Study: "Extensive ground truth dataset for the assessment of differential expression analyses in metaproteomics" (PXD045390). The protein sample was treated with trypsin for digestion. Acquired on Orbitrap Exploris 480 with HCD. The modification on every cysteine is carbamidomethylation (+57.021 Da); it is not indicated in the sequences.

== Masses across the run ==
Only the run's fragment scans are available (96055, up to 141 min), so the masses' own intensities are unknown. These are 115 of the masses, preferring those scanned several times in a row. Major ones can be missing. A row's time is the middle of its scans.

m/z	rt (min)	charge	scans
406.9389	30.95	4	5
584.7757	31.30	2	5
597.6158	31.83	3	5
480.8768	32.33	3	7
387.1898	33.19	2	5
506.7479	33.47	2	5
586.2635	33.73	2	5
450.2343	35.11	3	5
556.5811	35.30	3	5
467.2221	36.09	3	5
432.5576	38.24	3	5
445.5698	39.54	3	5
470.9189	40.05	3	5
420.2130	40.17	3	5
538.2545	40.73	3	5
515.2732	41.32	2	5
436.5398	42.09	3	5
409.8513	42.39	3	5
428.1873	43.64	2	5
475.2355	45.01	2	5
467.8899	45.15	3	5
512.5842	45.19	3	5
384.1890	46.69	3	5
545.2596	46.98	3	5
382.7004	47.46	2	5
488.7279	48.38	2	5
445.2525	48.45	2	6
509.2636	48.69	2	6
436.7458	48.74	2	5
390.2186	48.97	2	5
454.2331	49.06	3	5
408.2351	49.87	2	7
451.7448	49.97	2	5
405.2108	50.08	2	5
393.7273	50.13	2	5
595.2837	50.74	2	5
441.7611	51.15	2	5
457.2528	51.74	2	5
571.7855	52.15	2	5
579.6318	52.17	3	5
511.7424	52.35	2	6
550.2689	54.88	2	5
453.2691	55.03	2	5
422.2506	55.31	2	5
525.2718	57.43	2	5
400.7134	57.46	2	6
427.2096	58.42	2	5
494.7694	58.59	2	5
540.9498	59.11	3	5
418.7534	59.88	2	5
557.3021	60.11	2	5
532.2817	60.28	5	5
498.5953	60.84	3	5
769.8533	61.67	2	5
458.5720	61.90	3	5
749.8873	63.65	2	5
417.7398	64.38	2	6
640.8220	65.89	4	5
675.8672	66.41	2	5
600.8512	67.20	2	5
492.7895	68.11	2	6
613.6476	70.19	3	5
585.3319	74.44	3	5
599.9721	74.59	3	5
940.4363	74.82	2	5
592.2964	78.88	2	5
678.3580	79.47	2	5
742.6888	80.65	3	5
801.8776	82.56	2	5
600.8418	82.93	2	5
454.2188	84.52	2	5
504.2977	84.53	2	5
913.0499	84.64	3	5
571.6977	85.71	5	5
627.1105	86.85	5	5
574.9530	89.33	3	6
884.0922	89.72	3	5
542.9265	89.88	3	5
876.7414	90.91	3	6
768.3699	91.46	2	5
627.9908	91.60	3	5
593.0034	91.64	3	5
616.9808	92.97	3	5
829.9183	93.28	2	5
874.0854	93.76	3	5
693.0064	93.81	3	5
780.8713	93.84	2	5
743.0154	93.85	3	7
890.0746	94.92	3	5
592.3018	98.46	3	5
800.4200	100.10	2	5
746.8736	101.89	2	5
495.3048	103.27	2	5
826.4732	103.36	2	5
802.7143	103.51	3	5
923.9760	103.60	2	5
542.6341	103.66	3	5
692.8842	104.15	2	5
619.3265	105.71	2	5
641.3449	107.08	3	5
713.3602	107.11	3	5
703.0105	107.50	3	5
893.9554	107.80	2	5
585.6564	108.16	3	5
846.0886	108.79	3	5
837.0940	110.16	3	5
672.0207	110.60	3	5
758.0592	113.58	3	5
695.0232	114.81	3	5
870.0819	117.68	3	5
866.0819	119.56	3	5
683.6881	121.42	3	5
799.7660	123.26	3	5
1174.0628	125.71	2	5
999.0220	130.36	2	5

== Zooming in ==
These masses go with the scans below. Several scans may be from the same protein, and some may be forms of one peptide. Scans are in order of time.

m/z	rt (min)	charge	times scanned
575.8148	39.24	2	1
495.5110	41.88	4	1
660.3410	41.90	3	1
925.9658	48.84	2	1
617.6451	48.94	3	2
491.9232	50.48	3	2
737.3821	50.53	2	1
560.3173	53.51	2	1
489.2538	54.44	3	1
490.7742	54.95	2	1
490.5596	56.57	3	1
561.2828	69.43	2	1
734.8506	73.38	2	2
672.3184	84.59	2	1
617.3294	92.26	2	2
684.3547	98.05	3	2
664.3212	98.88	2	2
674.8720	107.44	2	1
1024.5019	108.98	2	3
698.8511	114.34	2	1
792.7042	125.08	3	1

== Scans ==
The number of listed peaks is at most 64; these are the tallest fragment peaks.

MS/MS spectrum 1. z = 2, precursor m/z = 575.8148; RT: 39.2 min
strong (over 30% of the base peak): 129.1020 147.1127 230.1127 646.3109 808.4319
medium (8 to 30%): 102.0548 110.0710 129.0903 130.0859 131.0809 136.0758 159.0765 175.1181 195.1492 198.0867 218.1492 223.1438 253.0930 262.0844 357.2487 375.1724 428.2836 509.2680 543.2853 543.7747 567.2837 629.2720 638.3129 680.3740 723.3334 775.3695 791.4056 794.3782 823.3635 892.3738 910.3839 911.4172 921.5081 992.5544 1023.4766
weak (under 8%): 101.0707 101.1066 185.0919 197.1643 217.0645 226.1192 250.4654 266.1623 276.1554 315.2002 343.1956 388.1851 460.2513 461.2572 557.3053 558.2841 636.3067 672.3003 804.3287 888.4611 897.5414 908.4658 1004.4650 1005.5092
Identified fragments: none made
What it could be: none found
Some peaks fit a peptide that may have been co-isolated: M(ox)NIHEYQAK (2+), giving 147.1127 is y1 | 218.1492 is y2 | 262.0844 is b2 | 375.1724 is b3 | 509.2680 is y4 | 638.3129 is y5 | 775.3695 is y6 | 888.4611 is y7

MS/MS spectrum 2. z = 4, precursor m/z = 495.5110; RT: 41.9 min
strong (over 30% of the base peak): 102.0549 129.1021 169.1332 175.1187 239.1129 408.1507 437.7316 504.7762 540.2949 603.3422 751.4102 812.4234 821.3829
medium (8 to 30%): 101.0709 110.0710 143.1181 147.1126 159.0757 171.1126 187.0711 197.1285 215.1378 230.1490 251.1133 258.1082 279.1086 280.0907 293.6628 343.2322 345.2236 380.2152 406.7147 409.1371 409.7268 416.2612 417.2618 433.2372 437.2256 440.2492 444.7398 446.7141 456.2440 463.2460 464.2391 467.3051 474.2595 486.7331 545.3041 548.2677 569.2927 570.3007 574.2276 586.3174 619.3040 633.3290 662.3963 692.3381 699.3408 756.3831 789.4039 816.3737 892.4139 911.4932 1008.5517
Identified fragments: 504.7762 is y9 2+ | 812.4234 is y7 | 129.1021 is y1-H2O | 102.0549 is immonium E | 540.2949 is y10 2+ | 633.3290 is y12 2+ | 110.0710 is immonium H | 1008.5517 is y9 | 101.0709 is immonium Q | 440.2492 is b4-NH3 | 570.3007 is y5 | 147.1126 is y1 | 586.3174 is b5 | 699.3408 is y6 | 911.4932 is y8 | 343.2322 is b3 | 456.2440 is y8 2+ | 230.1490 is b2 | 433.2372 is y4 | 406.7147 is y7 2+ | 258.1082 is internal-GEA | 293.6628 is b5 2+ | 569.2927 is b5-NH3
What it could be:
* KTINEQGEAPVLEHGQTK (confidence 99%)
Apparently also in the isolation window: VAEM(ox)AEGIR (2+), giving 171.1126 is b2 | 175.1187 is y1 | 345.2236 is y3 | 545.3041 is y5 | 692.3381 is y6 | 821.3829 is y7 | 892.4139 is y8

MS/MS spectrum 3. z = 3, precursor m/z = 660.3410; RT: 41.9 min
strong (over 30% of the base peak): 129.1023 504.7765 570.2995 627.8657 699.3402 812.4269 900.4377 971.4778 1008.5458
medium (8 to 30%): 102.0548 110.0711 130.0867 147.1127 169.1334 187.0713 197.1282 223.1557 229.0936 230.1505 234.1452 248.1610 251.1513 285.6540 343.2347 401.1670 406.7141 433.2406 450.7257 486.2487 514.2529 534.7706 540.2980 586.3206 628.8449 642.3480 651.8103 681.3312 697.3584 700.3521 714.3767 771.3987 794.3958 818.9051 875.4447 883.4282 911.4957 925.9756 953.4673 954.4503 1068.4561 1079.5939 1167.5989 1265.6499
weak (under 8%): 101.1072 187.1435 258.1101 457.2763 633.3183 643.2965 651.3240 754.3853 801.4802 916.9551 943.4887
Same neutral mass as scan 2, at another charge and at about the same time. Recurring here: that scan's y5, y6, y7, y7 2+, y8, y9, y9 2+ and y10 2+.
Identified fragments: 971.4778 is b9 | 1008.5458 is y9 | 812.4269 is y7 | 504.7765 is y9 2+ | 129.1023 is y1-H2O | 900.4377 is b8 | 699.3402 is y6 | 570.2995 is y5 | 110.0711 is immonium H | 911.4957 is y8 | 433.2406 is y4 | 147.1127 is y1 | 169.1334 is internal-PV-CO | 102.0548 is immonium E | 1167.5989 is b11 | 540.2980 is y10 2+ | 197.1282 is internal-PV | 771.3987 is b7 | 954.4503 is b9-NH3 | 406.7141 is y7 2+ | 1079.5939 is y10 | 714.3767 is b6 | 486.2487 is b9 2+ | 925.9756 is y17 2+ | 586.3206 is b5 | 285.6540 is y5 2+ | 534.7706 is b10 2+ | 818.9051 is y15 2+ | 875.4447 is y16 2+ | 187.0713 is internal-GE | 450.7257 is b8 2+ | 681.3312 is y6-H2O | 953.4673 is b9-H2O | 343.2347 is b3 | 248.1610 is y2 | 1265.6499 is y12 | 230.1505 is b2 | 883.4282 is b8-NH3 | 130.0867 is y1-NH3 | 697.3584 is y13 2+ | 943.4887 is a9 | 258.1101 is internal-EQ | 101.1072 is a1 | 457.2763 is b4 | 754.3853 is b7-NH3 | 916.9551 is b17 2+
What it could be:
* KTINEQGEAPVLEHGQTK (confidence 99%)

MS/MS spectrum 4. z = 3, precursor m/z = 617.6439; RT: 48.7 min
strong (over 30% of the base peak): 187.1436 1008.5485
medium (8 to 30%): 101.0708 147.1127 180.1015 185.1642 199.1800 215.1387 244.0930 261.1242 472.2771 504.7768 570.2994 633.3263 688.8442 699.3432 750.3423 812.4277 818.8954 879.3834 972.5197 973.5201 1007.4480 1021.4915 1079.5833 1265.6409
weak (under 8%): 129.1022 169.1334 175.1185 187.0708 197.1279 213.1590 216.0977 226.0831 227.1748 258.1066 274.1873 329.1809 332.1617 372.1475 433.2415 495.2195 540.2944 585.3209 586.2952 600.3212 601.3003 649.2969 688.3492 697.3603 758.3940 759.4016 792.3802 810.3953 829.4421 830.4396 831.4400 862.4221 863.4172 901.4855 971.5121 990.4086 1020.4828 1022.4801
Against scan 3, the neutral mass is about 128.09 Da lighter. The peaks in common include scan 3's y7, y9, y9 2+, y10, y10 2+, y12, y13 2+ and y15 2+. Shifted by that mass: scan 3's b3 to 215.1387 (b2 here), b4 to 329.1809 (b3 here).
Identified fragments: 187.1436 is a2 | 1008.5485 is y9 | 215.1387 is b2 | 180.1015 is y3-NH3 2+ | 101.0708 is immonium Q | 244.0930 is internal-NE | 1021.4915 is b10-H2O | 812.4277 is y7 | 504.7768 is y9 2+ | 1079.5833 is y10 | 633.3263 is y12 2+ | 1265.6409 is y12 | 185.1642 is internal-VL-CO | 818.8954 is y15 2+ | 688.8442 is y13-NH3 2+ | 147.1127 is y1 | 570.2994 is y5 | 699.3432 is y6 | 216.0977 is internal-NE-CO | 129.1022 is y1-H2O | 329.1809 is b3 | 540.2944 is y10 2+ | 213.1590 is internal-VL | 258.1066 is internal-EQ | 697.3603 is y13 2+ | 433.2415 is y4 | 688.3492 is y13-H2O 2+ | 197.1279 is b2-H2O | 187.0708 is internal-GE | 810.3953 is y15-NH3 2+ | 226.0831 is internal-NE-H2O | 1022.4801 is b10-NH3
What it could be:
* TINEQGEAPVLEHGQTK (confidence 99%)
Apparently also in the isolation window: IM(ox)AAATGQPLDK (2+), giving 261.1242 is b2 | 332.1617 is b3 | 472.2771 is y4 | 829.4421 is y8 | 971.5121 is y10

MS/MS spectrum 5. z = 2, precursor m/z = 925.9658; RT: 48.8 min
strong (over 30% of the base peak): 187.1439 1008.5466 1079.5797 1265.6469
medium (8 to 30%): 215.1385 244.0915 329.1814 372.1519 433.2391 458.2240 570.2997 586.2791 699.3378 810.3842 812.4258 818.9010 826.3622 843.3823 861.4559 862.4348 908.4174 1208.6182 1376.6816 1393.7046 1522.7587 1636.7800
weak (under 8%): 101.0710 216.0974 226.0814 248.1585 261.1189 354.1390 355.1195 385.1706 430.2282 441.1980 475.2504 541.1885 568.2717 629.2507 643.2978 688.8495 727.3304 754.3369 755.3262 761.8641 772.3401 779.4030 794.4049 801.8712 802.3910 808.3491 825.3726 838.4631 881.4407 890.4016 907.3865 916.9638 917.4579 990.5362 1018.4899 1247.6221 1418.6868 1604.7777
Same neutral mass as scan 4, at another charge and at about the same time. Recurring here: scan 4's y4, y5, y6, y7, y9, y10, y12 and y15 2+.
Identified fragments: 1008.5466 is y9 | 1265.6469 is y12 | 1079.5797 is y10 | 187.1439 is a2 | 570.2997 is y5 | 215.1385 is b2 | 812.4258 is y7 | 699.3378 is y6 | 244.0915 is internal-NE | 458.2240 is b4 | 433.2391 is y4 | 1376.6816 is y13-NH3 | 372.1519 is internal-NEQ | 329.1814 is b3 | 1393.7046 is y13 | 1208.6182 is y11 | 818.9010 is y15 2+ | 1522.7587 is y14 | 1636.7800 is y15 | 826.3622 is b8-NH3 | 586.2791 is b5 | 810.3842 is y15-NH3 2+ | 843.3823 is b8 | 917.4579 is precursor-NH3 2+ | 825.3726 is b8-H2O | 754.3369 is b7-H2O | 755.3262 is b7-NH3 | 772.3401 is b7 | 1418.6868 is b13 | 248.1585 is y2 | 916.9638 is precursor-H2O 2+ | 216.0974 is internal-NE-CO | 990.5362 is y9-H2O | 226.0814 is internal-NE-H2O | 430.2282 is a4 | 688.8495 is y13-NH3 2+ | 643.2978 is b6 | 1247.6221 is y12-H2O | 441.1980 is b4-NH3 | 354.1390 is internal-NEQ-H2O | 802.3910 is b15 2+ | 761.8641 is y14 2+ | 568.2717 is b5-H2O | 101.0710 is immonium Q | 794.4049 is y7-H2O
What it could be:
* TINEQGEAPVLEHGQTK (confidence 99%)

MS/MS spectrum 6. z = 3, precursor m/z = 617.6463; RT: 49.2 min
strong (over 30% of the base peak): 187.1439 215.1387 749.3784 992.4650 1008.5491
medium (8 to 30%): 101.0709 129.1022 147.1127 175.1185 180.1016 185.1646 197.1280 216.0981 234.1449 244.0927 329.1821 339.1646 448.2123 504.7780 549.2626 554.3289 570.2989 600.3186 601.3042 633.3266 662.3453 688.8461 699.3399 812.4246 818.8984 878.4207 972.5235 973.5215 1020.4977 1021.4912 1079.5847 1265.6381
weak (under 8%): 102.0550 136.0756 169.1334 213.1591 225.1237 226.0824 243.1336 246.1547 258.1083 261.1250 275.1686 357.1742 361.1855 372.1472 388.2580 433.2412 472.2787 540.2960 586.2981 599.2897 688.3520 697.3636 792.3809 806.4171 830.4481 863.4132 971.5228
The same neutral mass as scan 5, at another charge and at about the same time. Shared peaks include that scan's y4, y5, y6, y7, y9, y10, y12 and y15 2+.
Identified fragments: 187.1439 is a2 | 215.1387 is b2 | 1008.5491 is y9 | 244.0927 is internal-NE | 180.1016 is y3-NH3 2+ | 197.1280 is b2-H2O | 633.3266 is y12 2+ | 101.0709 is immonium Q | 1021.4912 is b10-H2O | 504.7780 is y9 2+ | 818.8984 is y15 2+ | 185.1646 is internal-VL-CO | 812.4246 is y7 | 1079.5847 is y10 | 688.8461 is y13-NH3 2+ | 216.0981 is internal-NE-CO | 570.2989 is y5 | 1265.6381 is y12 | 147.1127 is y1 | 129.1022 is y1-H2O | 699.3399 is y6 | 329.1821 is b3 | 697.3636 is y13 2+ | 213.1591 is internal-VL | 540.2960 is y10 2+ | 226.0824 is internal-NE-H2O | 102.0550 is immonium E | 258.1083 is internal-EQ | 433.2412 is y4 | 688.3520 is y13-H2O 2+
What it could be:
* TINEQGEAPVLEHGQTK (confidence 99%)
Apparently also in the isolation window: EINESLTSGER (2+), giving 175.1185 is y1 | 243.1336 is b2 | 357.1742 is b3 | 361.1855 is y3 | 448.2123 is y4 | 549.2626 is y5 | 662.3453 is y6 | 749.3784 is y7 | 878.4207 is y8 | 992.4650 is y9

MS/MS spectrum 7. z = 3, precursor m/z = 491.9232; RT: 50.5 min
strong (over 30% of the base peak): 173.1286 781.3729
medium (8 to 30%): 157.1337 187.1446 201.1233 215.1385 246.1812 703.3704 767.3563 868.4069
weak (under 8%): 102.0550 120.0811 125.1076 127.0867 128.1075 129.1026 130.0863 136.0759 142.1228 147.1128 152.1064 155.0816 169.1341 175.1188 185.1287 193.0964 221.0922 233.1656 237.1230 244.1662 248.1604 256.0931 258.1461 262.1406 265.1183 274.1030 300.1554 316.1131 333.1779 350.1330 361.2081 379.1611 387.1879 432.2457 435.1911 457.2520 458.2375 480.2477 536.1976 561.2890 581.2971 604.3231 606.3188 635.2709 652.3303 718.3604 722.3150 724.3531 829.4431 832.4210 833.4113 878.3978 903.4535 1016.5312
Identified fragments: 157.1337 is a2 | 703.3704 is y6 | 185.1287 is b2 | 903.4535 is y8 | 832.4210 is y7 | 1016.5312 is y9 | 175.1188 is y1 | 300.1554 is b3 | 387.1879 is b4 | 102.0550 is immonium E | 606.3188 is y5
What it could be:
* ALDSALAEPDSTKR (confidence 90%)
Apparently also in the isolation window: LTDATFADK (2+), giving 147.1128 is y1 | 215.1385 is b2 | 262.1406 is y2 | 333.1779 is y3 | 480.2477 is y4 | 581.2971 is y5 | 652.3303 is y6 | 767.3563 is y7 | 868.4069 is y8

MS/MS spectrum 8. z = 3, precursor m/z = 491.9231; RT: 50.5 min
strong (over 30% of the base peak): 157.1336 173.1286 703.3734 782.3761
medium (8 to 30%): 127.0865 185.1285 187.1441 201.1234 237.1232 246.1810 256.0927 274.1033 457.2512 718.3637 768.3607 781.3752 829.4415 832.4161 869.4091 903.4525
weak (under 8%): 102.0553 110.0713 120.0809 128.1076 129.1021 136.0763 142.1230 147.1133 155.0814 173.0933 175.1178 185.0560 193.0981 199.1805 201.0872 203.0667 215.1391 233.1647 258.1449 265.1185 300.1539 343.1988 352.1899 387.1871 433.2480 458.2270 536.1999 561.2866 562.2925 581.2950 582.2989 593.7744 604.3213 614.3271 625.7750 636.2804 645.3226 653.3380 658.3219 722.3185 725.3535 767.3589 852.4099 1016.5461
The same precursor as scan 7 and at about the same time. Shared peaks include that scan's b2, b3, b4, y1, y6, y7, y8 and y9.
Identified fragments: 157.1336 is a2 | 703.3734 is y6 | 903.4525 is y8 | 185.1285 is b2 | 256.0927 is internal-DSA-H2O | 274.1033 is internal-DSA | 832.4161 is y7 | 175.1178 is y1 | 387.1871 is b4 | 300.1539 is b3 | 458.2270 is b5 | 352.1899 is y6 2+ | 102.0553 is immonium E | 645.3226 is y12 2+ | 1016.5461 is y9 | 343.1988 is internal-SALA
What it could be:
* ALDSALAEPDSTKR (confidence 99%)

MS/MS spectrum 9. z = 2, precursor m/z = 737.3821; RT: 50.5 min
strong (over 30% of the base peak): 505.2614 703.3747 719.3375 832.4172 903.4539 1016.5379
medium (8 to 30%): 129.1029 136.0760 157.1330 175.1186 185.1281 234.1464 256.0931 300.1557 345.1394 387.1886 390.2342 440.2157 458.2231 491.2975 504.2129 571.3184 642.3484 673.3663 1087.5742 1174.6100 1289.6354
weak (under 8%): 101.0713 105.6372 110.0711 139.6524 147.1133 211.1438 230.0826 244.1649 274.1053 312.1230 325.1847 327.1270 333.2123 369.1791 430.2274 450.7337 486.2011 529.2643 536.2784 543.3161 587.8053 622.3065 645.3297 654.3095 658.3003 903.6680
Same neutral mass as scan 7, in a different charge state and at about the same time. The peaks in common include that scan's b2, b3, b4, y1, y6, y7, y8 and y9.
Identified fragments: 903.4539 is y8 | 703.3747 is y6 | 1016.5379 is y9 | 832.4172 is y7 | 458.2231 is b5 | 157.1330 is a2 | 1289.6354 is y12 | 175.1186 is y1 | 440.2157 is b5-H2O | 185.1281 is b2 | 300.1557 is b3 | 491.2975 is y4 | 387.1886 is b4 | 1087.5742 is y10 | 1174.6100 is y11 | 642.3484 is b7 | 256.0931 is internal-DSA-H2O | 587.8053 is y11 2+ | 529.2643 is internal-PDSTK | 369.1791 is b4-H2O | 430.2274 is a5 | 274.1053 is internal-DSA
What it could be:
* ALDSALAEPDSTKR (confidence 99%)

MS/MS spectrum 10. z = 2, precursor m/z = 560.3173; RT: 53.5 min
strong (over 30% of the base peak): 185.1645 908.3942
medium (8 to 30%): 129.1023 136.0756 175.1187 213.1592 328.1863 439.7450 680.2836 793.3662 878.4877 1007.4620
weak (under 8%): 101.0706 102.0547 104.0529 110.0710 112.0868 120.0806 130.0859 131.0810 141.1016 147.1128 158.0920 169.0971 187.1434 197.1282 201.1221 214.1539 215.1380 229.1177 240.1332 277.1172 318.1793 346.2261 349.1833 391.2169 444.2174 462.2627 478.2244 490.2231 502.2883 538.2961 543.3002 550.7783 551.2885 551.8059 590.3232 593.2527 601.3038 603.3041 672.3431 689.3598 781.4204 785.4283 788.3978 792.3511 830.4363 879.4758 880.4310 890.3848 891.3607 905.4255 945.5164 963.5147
Identified fragments: none made
What it could be: unidentified
Some peaks fit a peptide that may have been co-isolated: IVDLSDESSR (2+), giving 175.1187 is y1 | 213.1592 is b2 | 328.1863 is b3 | 349.1833 is y3 | 478.2244 is y4 | 593.2527 is y5 | 680.2836 is y6 | 793.3662 is y7 | 908.3942 is y8 | 1007.4620 is y9

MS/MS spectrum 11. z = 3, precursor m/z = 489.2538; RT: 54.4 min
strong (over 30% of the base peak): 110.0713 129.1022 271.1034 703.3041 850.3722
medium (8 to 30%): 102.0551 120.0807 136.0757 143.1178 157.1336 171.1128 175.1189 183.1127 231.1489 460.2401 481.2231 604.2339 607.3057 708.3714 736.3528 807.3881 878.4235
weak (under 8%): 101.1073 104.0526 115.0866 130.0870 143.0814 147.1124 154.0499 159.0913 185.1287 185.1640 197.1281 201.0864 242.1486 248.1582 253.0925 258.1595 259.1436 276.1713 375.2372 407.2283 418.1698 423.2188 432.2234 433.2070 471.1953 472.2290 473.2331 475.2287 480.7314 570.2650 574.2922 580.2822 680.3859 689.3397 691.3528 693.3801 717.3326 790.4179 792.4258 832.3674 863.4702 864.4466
Identified fragments: none made
What it could be: no reliable match
Some peaks fit a peptide that may have been co-isolated: VAAEFPDTK (2+), giving 147.1124 is y1 | 171.1128 is b2 | 242.1486 is b3 | 248.1582 is y2 | 460.2401 is y4 | 607.3057 is y5 | 736.3528 is y6 | 807.3881 is y7 | 878.4235 is y8

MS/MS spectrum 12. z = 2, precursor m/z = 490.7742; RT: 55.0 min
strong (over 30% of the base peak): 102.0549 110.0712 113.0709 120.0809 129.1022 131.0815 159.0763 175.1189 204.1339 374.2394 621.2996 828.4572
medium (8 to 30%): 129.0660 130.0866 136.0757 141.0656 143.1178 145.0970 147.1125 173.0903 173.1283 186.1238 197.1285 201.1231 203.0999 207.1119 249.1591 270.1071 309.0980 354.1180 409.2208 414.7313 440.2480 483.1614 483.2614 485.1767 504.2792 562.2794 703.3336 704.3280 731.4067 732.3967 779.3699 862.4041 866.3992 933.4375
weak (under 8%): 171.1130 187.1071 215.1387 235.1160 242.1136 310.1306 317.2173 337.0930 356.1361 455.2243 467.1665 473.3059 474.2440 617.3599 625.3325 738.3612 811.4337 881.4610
Identified fragments: 204.1339 is y2 | 129.1022 is y1-H2O | 136.0757 is immonium Y | 147.1125 is y1 | 143.1178 is a2 | 130.0866 is y1-NH3 | 186.1238 is y2-H2O | 171.1130 is b2 | 317.2173 is y3 | 187.1071 is y2-NH3
What it could be:
* VAKDYSIGK (confidence 70%)
* anything else (confidence 30%)

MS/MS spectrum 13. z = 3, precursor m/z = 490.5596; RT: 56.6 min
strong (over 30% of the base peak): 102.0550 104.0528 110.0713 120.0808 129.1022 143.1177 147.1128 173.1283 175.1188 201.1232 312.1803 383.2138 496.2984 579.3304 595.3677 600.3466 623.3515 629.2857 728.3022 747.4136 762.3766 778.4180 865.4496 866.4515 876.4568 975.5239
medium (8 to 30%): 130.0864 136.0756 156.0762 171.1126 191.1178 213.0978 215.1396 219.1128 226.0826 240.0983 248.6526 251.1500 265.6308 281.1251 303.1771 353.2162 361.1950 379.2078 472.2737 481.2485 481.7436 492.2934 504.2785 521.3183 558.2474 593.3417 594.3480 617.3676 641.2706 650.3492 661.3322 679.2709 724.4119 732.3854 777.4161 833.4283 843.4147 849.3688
Identified fragments: 120.0808 is immonium F | 728.3022 is y6 | 629.2857 is b5 | 129.1022 is y1-H2O | 110.0713 is immonium H | 147.1128 is y1 | 641.2706 is y5 | 251.1500 is b2 | 136.0756 is immonium Y | 558.2474 is b4 | 130.0864 is y1-NH3
What it could be:
* LHCFALSGNCYK (confidence 99%)
Apparently also in the isolation window: AVAHISPAEVIAHR (3+), giving 171.1126 is b2 | 175.1188 is y1 | 312.1803 is y2 | 379.2078 is b4 | 383.2138 is y3 | 492.2934 is b5 | 496.2984 is y4 | 595.3677 is y5 | 724.4119 is y6 | 747.4136 is b8 | 876.4568 is b9 | 975.5239 is b10

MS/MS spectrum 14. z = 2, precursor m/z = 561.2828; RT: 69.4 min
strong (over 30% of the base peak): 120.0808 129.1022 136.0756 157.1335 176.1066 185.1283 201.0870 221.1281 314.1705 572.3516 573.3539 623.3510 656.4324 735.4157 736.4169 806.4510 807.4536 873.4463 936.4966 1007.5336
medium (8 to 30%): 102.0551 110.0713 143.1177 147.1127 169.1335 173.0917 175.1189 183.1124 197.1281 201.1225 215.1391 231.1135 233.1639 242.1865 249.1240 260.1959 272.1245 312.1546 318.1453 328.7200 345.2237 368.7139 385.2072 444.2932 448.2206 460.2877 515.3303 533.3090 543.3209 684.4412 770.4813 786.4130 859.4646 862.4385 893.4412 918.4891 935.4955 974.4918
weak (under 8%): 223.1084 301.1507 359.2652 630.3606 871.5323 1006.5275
Identified fragments: 873.4463 is y7 | 120.0808 is immonium F | 221.1281 is a2 | 623.3510 is y5 | 136.0756 is immonium Y | 786.4130 is y6 | 175.1189 is y1 | 974.4918 is y8 | 460.2877 is y4 | 249.1240 is b2 | 231.1135 is b2-H2O | 318.1453 is b3-H2O
What it could be:
* FTSYYATLR (confidence 99%)
Apparently also in the isolation window: LAEAYGAVGLR (2+), giving 185.1283 is b2 | 314.1705 is b3 | 345.2237 is y3 | 385.2072 is b4 | 444.2932 is y4 | 515.3303 is y5 | 572.3516 is y6 | 735.4157 is y7 | 806.4510 is y8 | 935.4955 is y9 | 1006.5275 is y10

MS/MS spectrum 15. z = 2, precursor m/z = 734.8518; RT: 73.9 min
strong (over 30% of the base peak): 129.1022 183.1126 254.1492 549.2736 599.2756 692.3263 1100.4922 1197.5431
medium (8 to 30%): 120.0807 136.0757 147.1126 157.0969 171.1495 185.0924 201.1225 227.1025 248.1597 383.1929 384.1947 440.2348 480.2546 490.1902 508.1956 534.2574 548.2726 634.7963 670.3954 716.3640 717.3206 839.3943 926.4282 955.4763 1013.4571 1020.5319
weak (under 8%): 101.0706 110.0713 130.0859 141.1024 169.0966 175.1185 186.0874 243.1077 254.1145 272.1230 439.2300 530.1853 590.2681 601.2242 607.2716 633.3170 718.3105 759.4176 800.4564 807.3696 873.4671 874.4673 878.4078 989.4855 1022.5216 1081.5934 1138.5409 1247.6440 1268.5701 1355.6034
Identified fragments: 599.2756 is y11 2+ | 692.3263 is y6 | 1197.5431 is y11 | 254.1492 is b3-H2O | 1100.4922 is y10 | 129.1022 is y1-H2O | 183.1126 is b2-H2O | 1013.4571 is y9 | 147.1126 is y1 | 839.3943 is y7 | 926.4282 is y8 | 634.7963 is y12 2+ | 120.0807 is immonium F | 185.0924 is internal-PS | 201.1225 is b2 | 157.0969 is internal-PS-CO | 248.1597 is y2 | 141.1024 is internal-AP-CO | 590.2681 is y11-H2O 2+ | 1268.5701 is y12 | 169.0966 is internal-AP | 130.0859 is y1-NH3 | 254.1145 is internal-PSS-H2O | 1355.6034 is y13 | 272.1230 is internal-PSS
What it could be:
* LSAPSSSFPDTMTK (confidence 99%)

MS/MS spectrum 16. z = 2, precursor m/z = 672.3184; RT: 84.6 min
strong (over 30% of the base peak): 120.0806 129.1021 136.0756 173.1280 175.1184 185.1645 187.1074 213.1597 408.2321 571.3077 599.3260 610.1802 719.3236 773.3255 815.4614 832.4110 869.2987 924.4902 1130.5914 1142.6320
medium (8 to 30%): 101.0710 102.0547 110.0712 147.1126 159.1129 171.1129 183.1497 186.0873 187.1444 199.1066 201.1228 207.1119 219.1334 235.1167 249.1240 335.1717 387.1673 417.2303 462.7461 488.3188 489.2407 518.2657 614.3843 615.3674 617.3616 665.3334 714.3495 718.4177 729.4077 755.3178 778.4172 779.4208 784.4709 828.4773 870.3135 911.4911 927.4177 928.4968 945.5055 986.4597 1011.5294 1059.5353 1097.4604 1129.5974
Identified fragments: 773.3255 is b6 | 571.3077 is y6 | 136.0756 is immonium Y | 235.1167 is b2 | 755.3178 is b6-H2O | 110.0712 is immonium H | 201.1228 is y2-H2O | 219.1334 is y2 | 417.2303 is y4 | 387.1673 is b6 2+
What it could be:
* HPYDLM(ox)PGPTSL (confidence 90%)

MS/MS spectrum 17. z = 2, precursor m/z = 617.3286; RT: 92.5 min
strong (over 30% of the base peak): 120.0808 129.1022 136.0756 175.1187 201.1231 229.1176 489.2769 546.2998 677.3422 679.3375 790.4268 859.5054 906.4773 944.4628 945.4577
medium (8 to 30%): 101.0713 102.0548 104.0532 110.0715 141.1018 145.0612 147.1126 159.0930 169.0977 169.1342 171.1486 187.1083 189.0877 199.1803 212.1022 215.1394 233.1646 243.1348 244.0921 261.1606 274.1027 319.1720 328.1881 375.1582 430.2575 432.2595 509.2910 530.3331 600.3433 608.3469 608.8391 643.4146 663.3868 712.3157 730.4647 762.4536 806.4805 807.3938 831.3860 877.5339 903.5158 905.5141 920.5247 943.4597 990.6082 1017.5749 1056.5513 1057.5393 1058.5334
Identified fragments: 859.5054 is y7 | 120.0808 is immonium F | 546.2998 is y4-H2O | 175.1187 is y1 | 102.0548 is immonium E | 274.1027 is b3 | 663.3868 is y5 | 375.1582 is b4 | 145.0612 is b2 | 328.1881 is internal-VVE | 430.2575 is y7 2+ | 762.4536 is y6
What it could be:
* SGETPVVEFLR (confidence 80%)
* anything else (confidence 20%)
Apparently also in the isolation window: APTMGKDEIILMNLSGR (3+), giving 169.0977 is b2 | 319.1720 is y3 | 432.2595 is y4 | 677.3422 is y6 | 790.4268 is y7 | 903.5158 is y8 | 943.4597 is b9

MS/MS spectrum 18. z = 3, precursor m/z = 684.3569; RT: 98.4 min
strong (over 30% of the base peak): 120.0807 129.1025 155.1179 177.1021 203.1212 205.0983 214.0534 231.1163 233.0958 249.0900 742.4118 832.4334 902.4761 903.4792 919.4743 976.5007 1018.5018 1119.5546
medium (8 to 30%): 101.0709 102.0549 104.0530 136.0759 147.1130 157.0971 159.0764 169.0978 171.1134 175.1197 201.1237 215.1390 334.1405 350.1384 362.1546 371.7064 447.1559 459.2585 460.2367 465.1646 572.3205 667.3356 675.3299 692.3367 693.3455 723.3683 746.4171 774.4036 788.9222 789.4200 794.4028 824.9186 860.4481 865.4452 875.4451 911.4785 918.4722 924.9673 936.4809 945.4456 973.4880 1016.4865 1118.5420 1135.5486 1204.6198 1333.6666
Identified fragments: 742.4118 is y7 | 203.1212 is a2 | 902.4761 is y17-NH3 2+ | 976.5007 is y18 2+ | 231.1163 is b2 | 129.1025 is y1-H2O | 102.0549 is immonium E | 101.0709 is immonium Q | 371.7064 is y7 2+ | 104.0530 is immonium M | 147.1130 is y1 | 789.4200 is y15 2+ isotope | 788.9222 is y15 2+ | 362.1546 is b3 | 201.1237 is y2-NH3
What it could be:
* VMMLPEHALSSIPADQLAK (confidence 80%)
* VAVSTNGTVDAVAAATYPASGK via the M+1 peak (confidence 5%)
* anything else (confidence 15%)

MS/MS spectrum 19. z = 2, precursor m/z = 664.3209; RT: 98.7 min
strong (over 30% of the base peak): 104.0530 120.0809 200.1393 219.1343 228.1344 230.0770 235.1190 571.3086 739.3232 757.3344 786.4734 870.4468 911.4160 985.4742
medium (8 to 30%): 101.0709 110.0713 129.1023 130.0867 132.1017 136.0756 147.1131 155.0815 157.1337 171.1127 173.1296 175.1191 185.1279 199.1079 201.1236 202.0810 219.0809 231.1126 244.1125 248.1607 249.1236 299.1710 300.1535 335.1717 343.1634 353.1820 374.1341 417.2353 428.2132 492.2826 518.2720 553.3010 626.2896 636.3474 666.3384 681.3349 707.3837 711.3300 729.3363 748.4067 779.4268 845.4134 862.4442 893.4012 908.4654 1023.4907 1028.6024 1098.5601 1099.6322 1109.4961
Against scan 16, the neutral mass is about 15.99 Da lighter. Shared peaks include scan 16's b2, y2, y4 and y6. Moved by the same mass: that scan's b6 to 757.3344.
Identified fragments: 757.3344 is b6 | 571.3086 is y6 | 739.3232 is b6-H2O | 911.4160 is b8 | 235.1190 is b2 | 219.1343 is y2 | 104.0530 is immonium M | 110.0713 is immonium H | 417.2353 is y4 | 136.0756 is immonium Y | 893.4012 is b8-H2O | 626.2896 is b5 | 729.3363 is a6 | 343.1634 is internal-GPTS | 201.1236 is y2-H2O | 353.1820 is internal-PGPT | 553.3010 is y6-H2O | 132.1017 is y1 | 1109.4961 is b10
What it could be:
* HPYDLMPGPTSL (confidence 99%)
Apparently also in the isolation window: NIAEIPSALIGTK (2+), giving 147.1131 is y1 | 228.1344 is b2 | 248.1607 is y2 | 299.1710 is b3 | 428.2132 is b4 | 786.4734 is y8 | 1028.6024 is y10 | 1099.6322 is y11

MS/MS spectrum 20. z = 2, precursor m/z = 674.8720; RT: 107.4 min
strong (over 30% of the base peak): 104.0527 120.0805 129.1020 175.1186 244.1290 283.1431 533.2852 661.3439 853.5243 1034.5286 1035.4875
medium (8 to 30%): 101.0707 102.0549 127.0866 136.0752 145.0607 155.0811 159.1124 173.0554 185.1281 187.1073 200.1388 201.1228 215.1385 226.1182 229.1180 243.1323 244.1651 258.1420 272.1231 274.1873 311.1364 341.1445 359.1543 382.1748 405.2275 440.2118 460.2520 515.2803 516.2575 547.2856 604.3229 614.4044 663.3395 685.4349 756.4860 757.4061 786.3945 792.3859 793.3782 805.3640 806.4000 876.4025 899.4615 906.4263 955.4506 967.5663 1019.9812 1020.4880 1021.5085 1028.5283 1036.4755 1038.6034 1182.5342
Identified fragments: 853.5243 is y9 | 175.1186 is y1 | 120.0805 is immonium F | 283.1431 is a2 | 311.1364 is b2 | 1038.6034 is y11 | 136.0752 is immonium Y | 967.5663 is y10 | 685.4349 is y7 | 382.1748 is b3
What it could be:
* YFANPAAAIAALR (confidence 99%)
Apparently also in the isolation window: DGVSVAKEIELEDKFENMGAQMVR (4+), giving 173.0554 is b2 | 272.1231 is b3 | 274.1873 is y2 | 359.1543 is b4 | 405.2275 is y3 | 533.2852 is y4 | 604.3229 is y5 | 661.3439 is y6 | 786.3945 is b8 | 792.3859 is y7 | 906.4263 is y8 | 1028.5283 is b10 | 1182.5342 is y10

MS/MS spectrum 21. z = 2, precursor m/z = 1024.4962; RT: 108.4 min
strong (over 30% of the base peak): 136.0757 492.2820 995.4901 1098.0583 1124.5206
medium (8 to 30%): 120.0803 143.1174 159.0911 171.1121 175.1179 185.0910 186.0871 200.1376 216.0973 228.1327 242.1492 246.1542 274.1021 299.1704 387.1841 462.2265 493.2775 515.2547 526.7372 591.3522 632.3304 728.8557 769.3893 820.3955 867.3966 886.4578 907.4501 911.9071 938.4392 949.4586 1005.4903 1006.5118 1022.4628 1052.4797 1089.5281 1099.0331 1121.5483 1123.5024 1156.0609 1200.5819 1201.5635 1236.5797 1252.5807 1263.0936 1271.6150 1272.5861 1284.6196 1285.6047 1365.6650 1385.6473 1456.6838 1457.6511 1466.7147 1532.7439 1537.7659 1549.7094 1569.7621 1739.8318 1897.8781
Identified fragments: 136.0757 is immonium Y | 492.2820 is y4 | 274.1021 is b3 | 1385.6473 is y12 | 1022.4628 is y9 | 1123.5024 is b10-NH3 | 1532.7439 is y13 | 1121.5483 is y10 | 515.2547 is b5 | 1284.6196 is y11 | 907.4501 is y8 | 120.0803 is immonium F | 591.3522 is y5 | 387.1841 is b4
What it could be:
* SGEIQFTYVDSNDVPTFK via the M+1 peak (confidence 90%)

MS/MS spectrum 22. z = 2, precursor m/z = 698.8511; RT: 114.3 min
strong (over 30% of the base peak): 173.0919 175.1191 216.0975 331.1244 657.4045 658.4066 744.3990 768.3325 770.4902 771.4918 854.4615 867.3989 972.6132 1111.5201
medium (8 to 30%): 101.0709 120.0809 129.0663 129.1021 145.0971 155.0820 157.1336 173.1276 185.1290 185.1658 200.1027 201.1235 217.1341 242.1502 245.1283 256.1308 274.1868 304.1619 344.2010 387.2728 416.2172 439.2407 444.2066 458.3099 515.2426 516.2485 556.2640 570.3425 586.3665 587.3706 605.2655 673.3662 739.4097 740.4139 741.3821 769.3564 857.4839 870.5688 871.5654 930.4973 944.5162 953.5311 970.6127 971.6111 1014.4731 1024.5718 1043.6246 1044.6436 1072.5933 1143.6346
Identified fragments: 1111.5201 is y8 | 173.0919 is b2 | 175.1191 is y1 | 768.3325 is y5 | 867.3989 is y6 | 145.0971 is a2 | 1014.4731 is y7 | 304.1619 is y2 | 556.2640 is y8 2+ | 120.0809 is immonium F | 605.2655 is y4 | 155.0820 is b2-H2O
What it could be:
* TALPFVYWDER (confidence 99%)
Apparently also in the isolation window: KPEVDATLVAQSIAQQLER (3+), giving 673.3662 is y5 | 741.3821 is b7 | 744.3990 is y6 | 854.4615 is b8 | 857.4839 is y7 | 944.5162 is y8 | 953.5311 is b9 | 1024.5718 is b10

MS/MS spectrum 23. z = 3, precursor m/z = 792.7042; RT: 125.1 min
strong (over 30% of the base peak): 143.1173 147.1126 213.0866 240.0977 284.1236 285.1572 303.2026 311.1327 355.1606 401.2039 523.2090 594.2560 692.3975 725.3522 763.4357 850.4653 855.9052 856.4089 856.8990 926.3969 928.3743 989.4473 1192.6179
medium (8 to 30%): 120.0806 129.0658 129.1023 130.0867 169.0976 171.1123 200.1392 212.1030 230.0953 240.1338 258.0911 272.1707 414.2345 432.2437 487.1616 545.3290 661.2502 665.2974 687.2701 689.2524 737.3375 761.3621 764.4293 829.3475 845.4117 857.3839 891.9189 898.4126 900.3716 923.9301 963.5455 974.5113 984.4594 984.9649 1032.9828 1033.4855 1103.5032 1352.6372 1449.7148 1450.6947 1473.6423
Identified fragments: none made
What it could be: none found

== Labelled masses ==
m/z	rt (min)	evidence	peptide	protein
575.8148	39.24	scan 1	unknown	-
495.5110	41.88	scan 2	KTINEQGEAPVLEHGQTK	gstA4
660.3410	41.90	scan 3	KTINEQGEAPVLEHGQTK	gstA4
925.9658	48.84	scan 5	TINEQGEAPVLEHGQTK	gstA4
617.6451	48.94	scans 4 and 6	TINEQGEAPVLEHGQTK	gstA4
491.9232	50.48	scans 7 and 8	ALDSALAEPDSTKR	Substrate binding component of ABC transporter (Q1M4D5)
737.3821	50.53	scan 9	ALDSALAEPDSTKR	Substrate binding component of ABC transporter (Q1M4D5)
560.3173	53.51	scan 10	unknown	-
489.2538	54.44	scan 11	unknown	-
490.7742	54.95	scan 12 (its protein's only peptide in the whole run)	VAKDYSIGK (uncertain)	Uncharacterized protein (A0A414HS21), if the peptide is right (rests on one peptide)
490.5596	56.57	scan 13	LHCFALSGNCYK	gstA4
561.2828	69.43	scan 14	FTSYYATLR	gstA4
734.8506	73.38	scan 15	LSAPSSSFPDTMTK	Substrate binding component of ABC transporter (Q1M4D5)
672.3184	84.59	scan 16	HPYDLM(ox)PGPTSL	gstA4
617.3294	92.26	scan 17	SGETPVVEFLR (uncertain)	gstA4, if the peptide is right
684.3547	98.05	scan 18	VMMLPEHALSSIPADQLAK (uncertain)	Substrate binding component of ABC transporter (Q1M4D5), if the peptide is right
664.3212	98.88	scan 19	HPYDLMPGPTSL	gstA4
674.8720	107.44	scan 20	YFANPAAAIAALR	Substrate binding component of ABC transporter (Q1M4D5)
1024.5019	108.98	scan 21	SGEIQFTYVDSNDVPTFK via the M+1 peak	Substrate binding component of ABC transporter (Q1M4D5)
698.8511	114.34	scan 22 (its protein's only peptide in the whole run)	TALPFVYWDER	RL2073 (or a close relative) (rests on one peptide)
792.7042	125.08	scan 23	unknown	-

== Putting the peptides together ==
- Scans 2, 3, 4, 5, 6, 13, 14, 16 and 19: 5 peptides of Glutathione-S-transferase protein (gstA4, Q1MJL5, Rhizobium johnstonii). These scans cover residues 6-17, 48-65, 105-113 and 198-209 of its 209 residues. Scan 17 may belong here too.
- Scans 7, 8, 9, 15, 20 and 21: 4 peptides of Substrate binding component of ABC transporter (pRL120326, Q1M4D5, Rhizobium johnstonii). These scans cover residues 157-170, 236-266 and 461-474 of its 532 residues. Scan 18 may belong here too.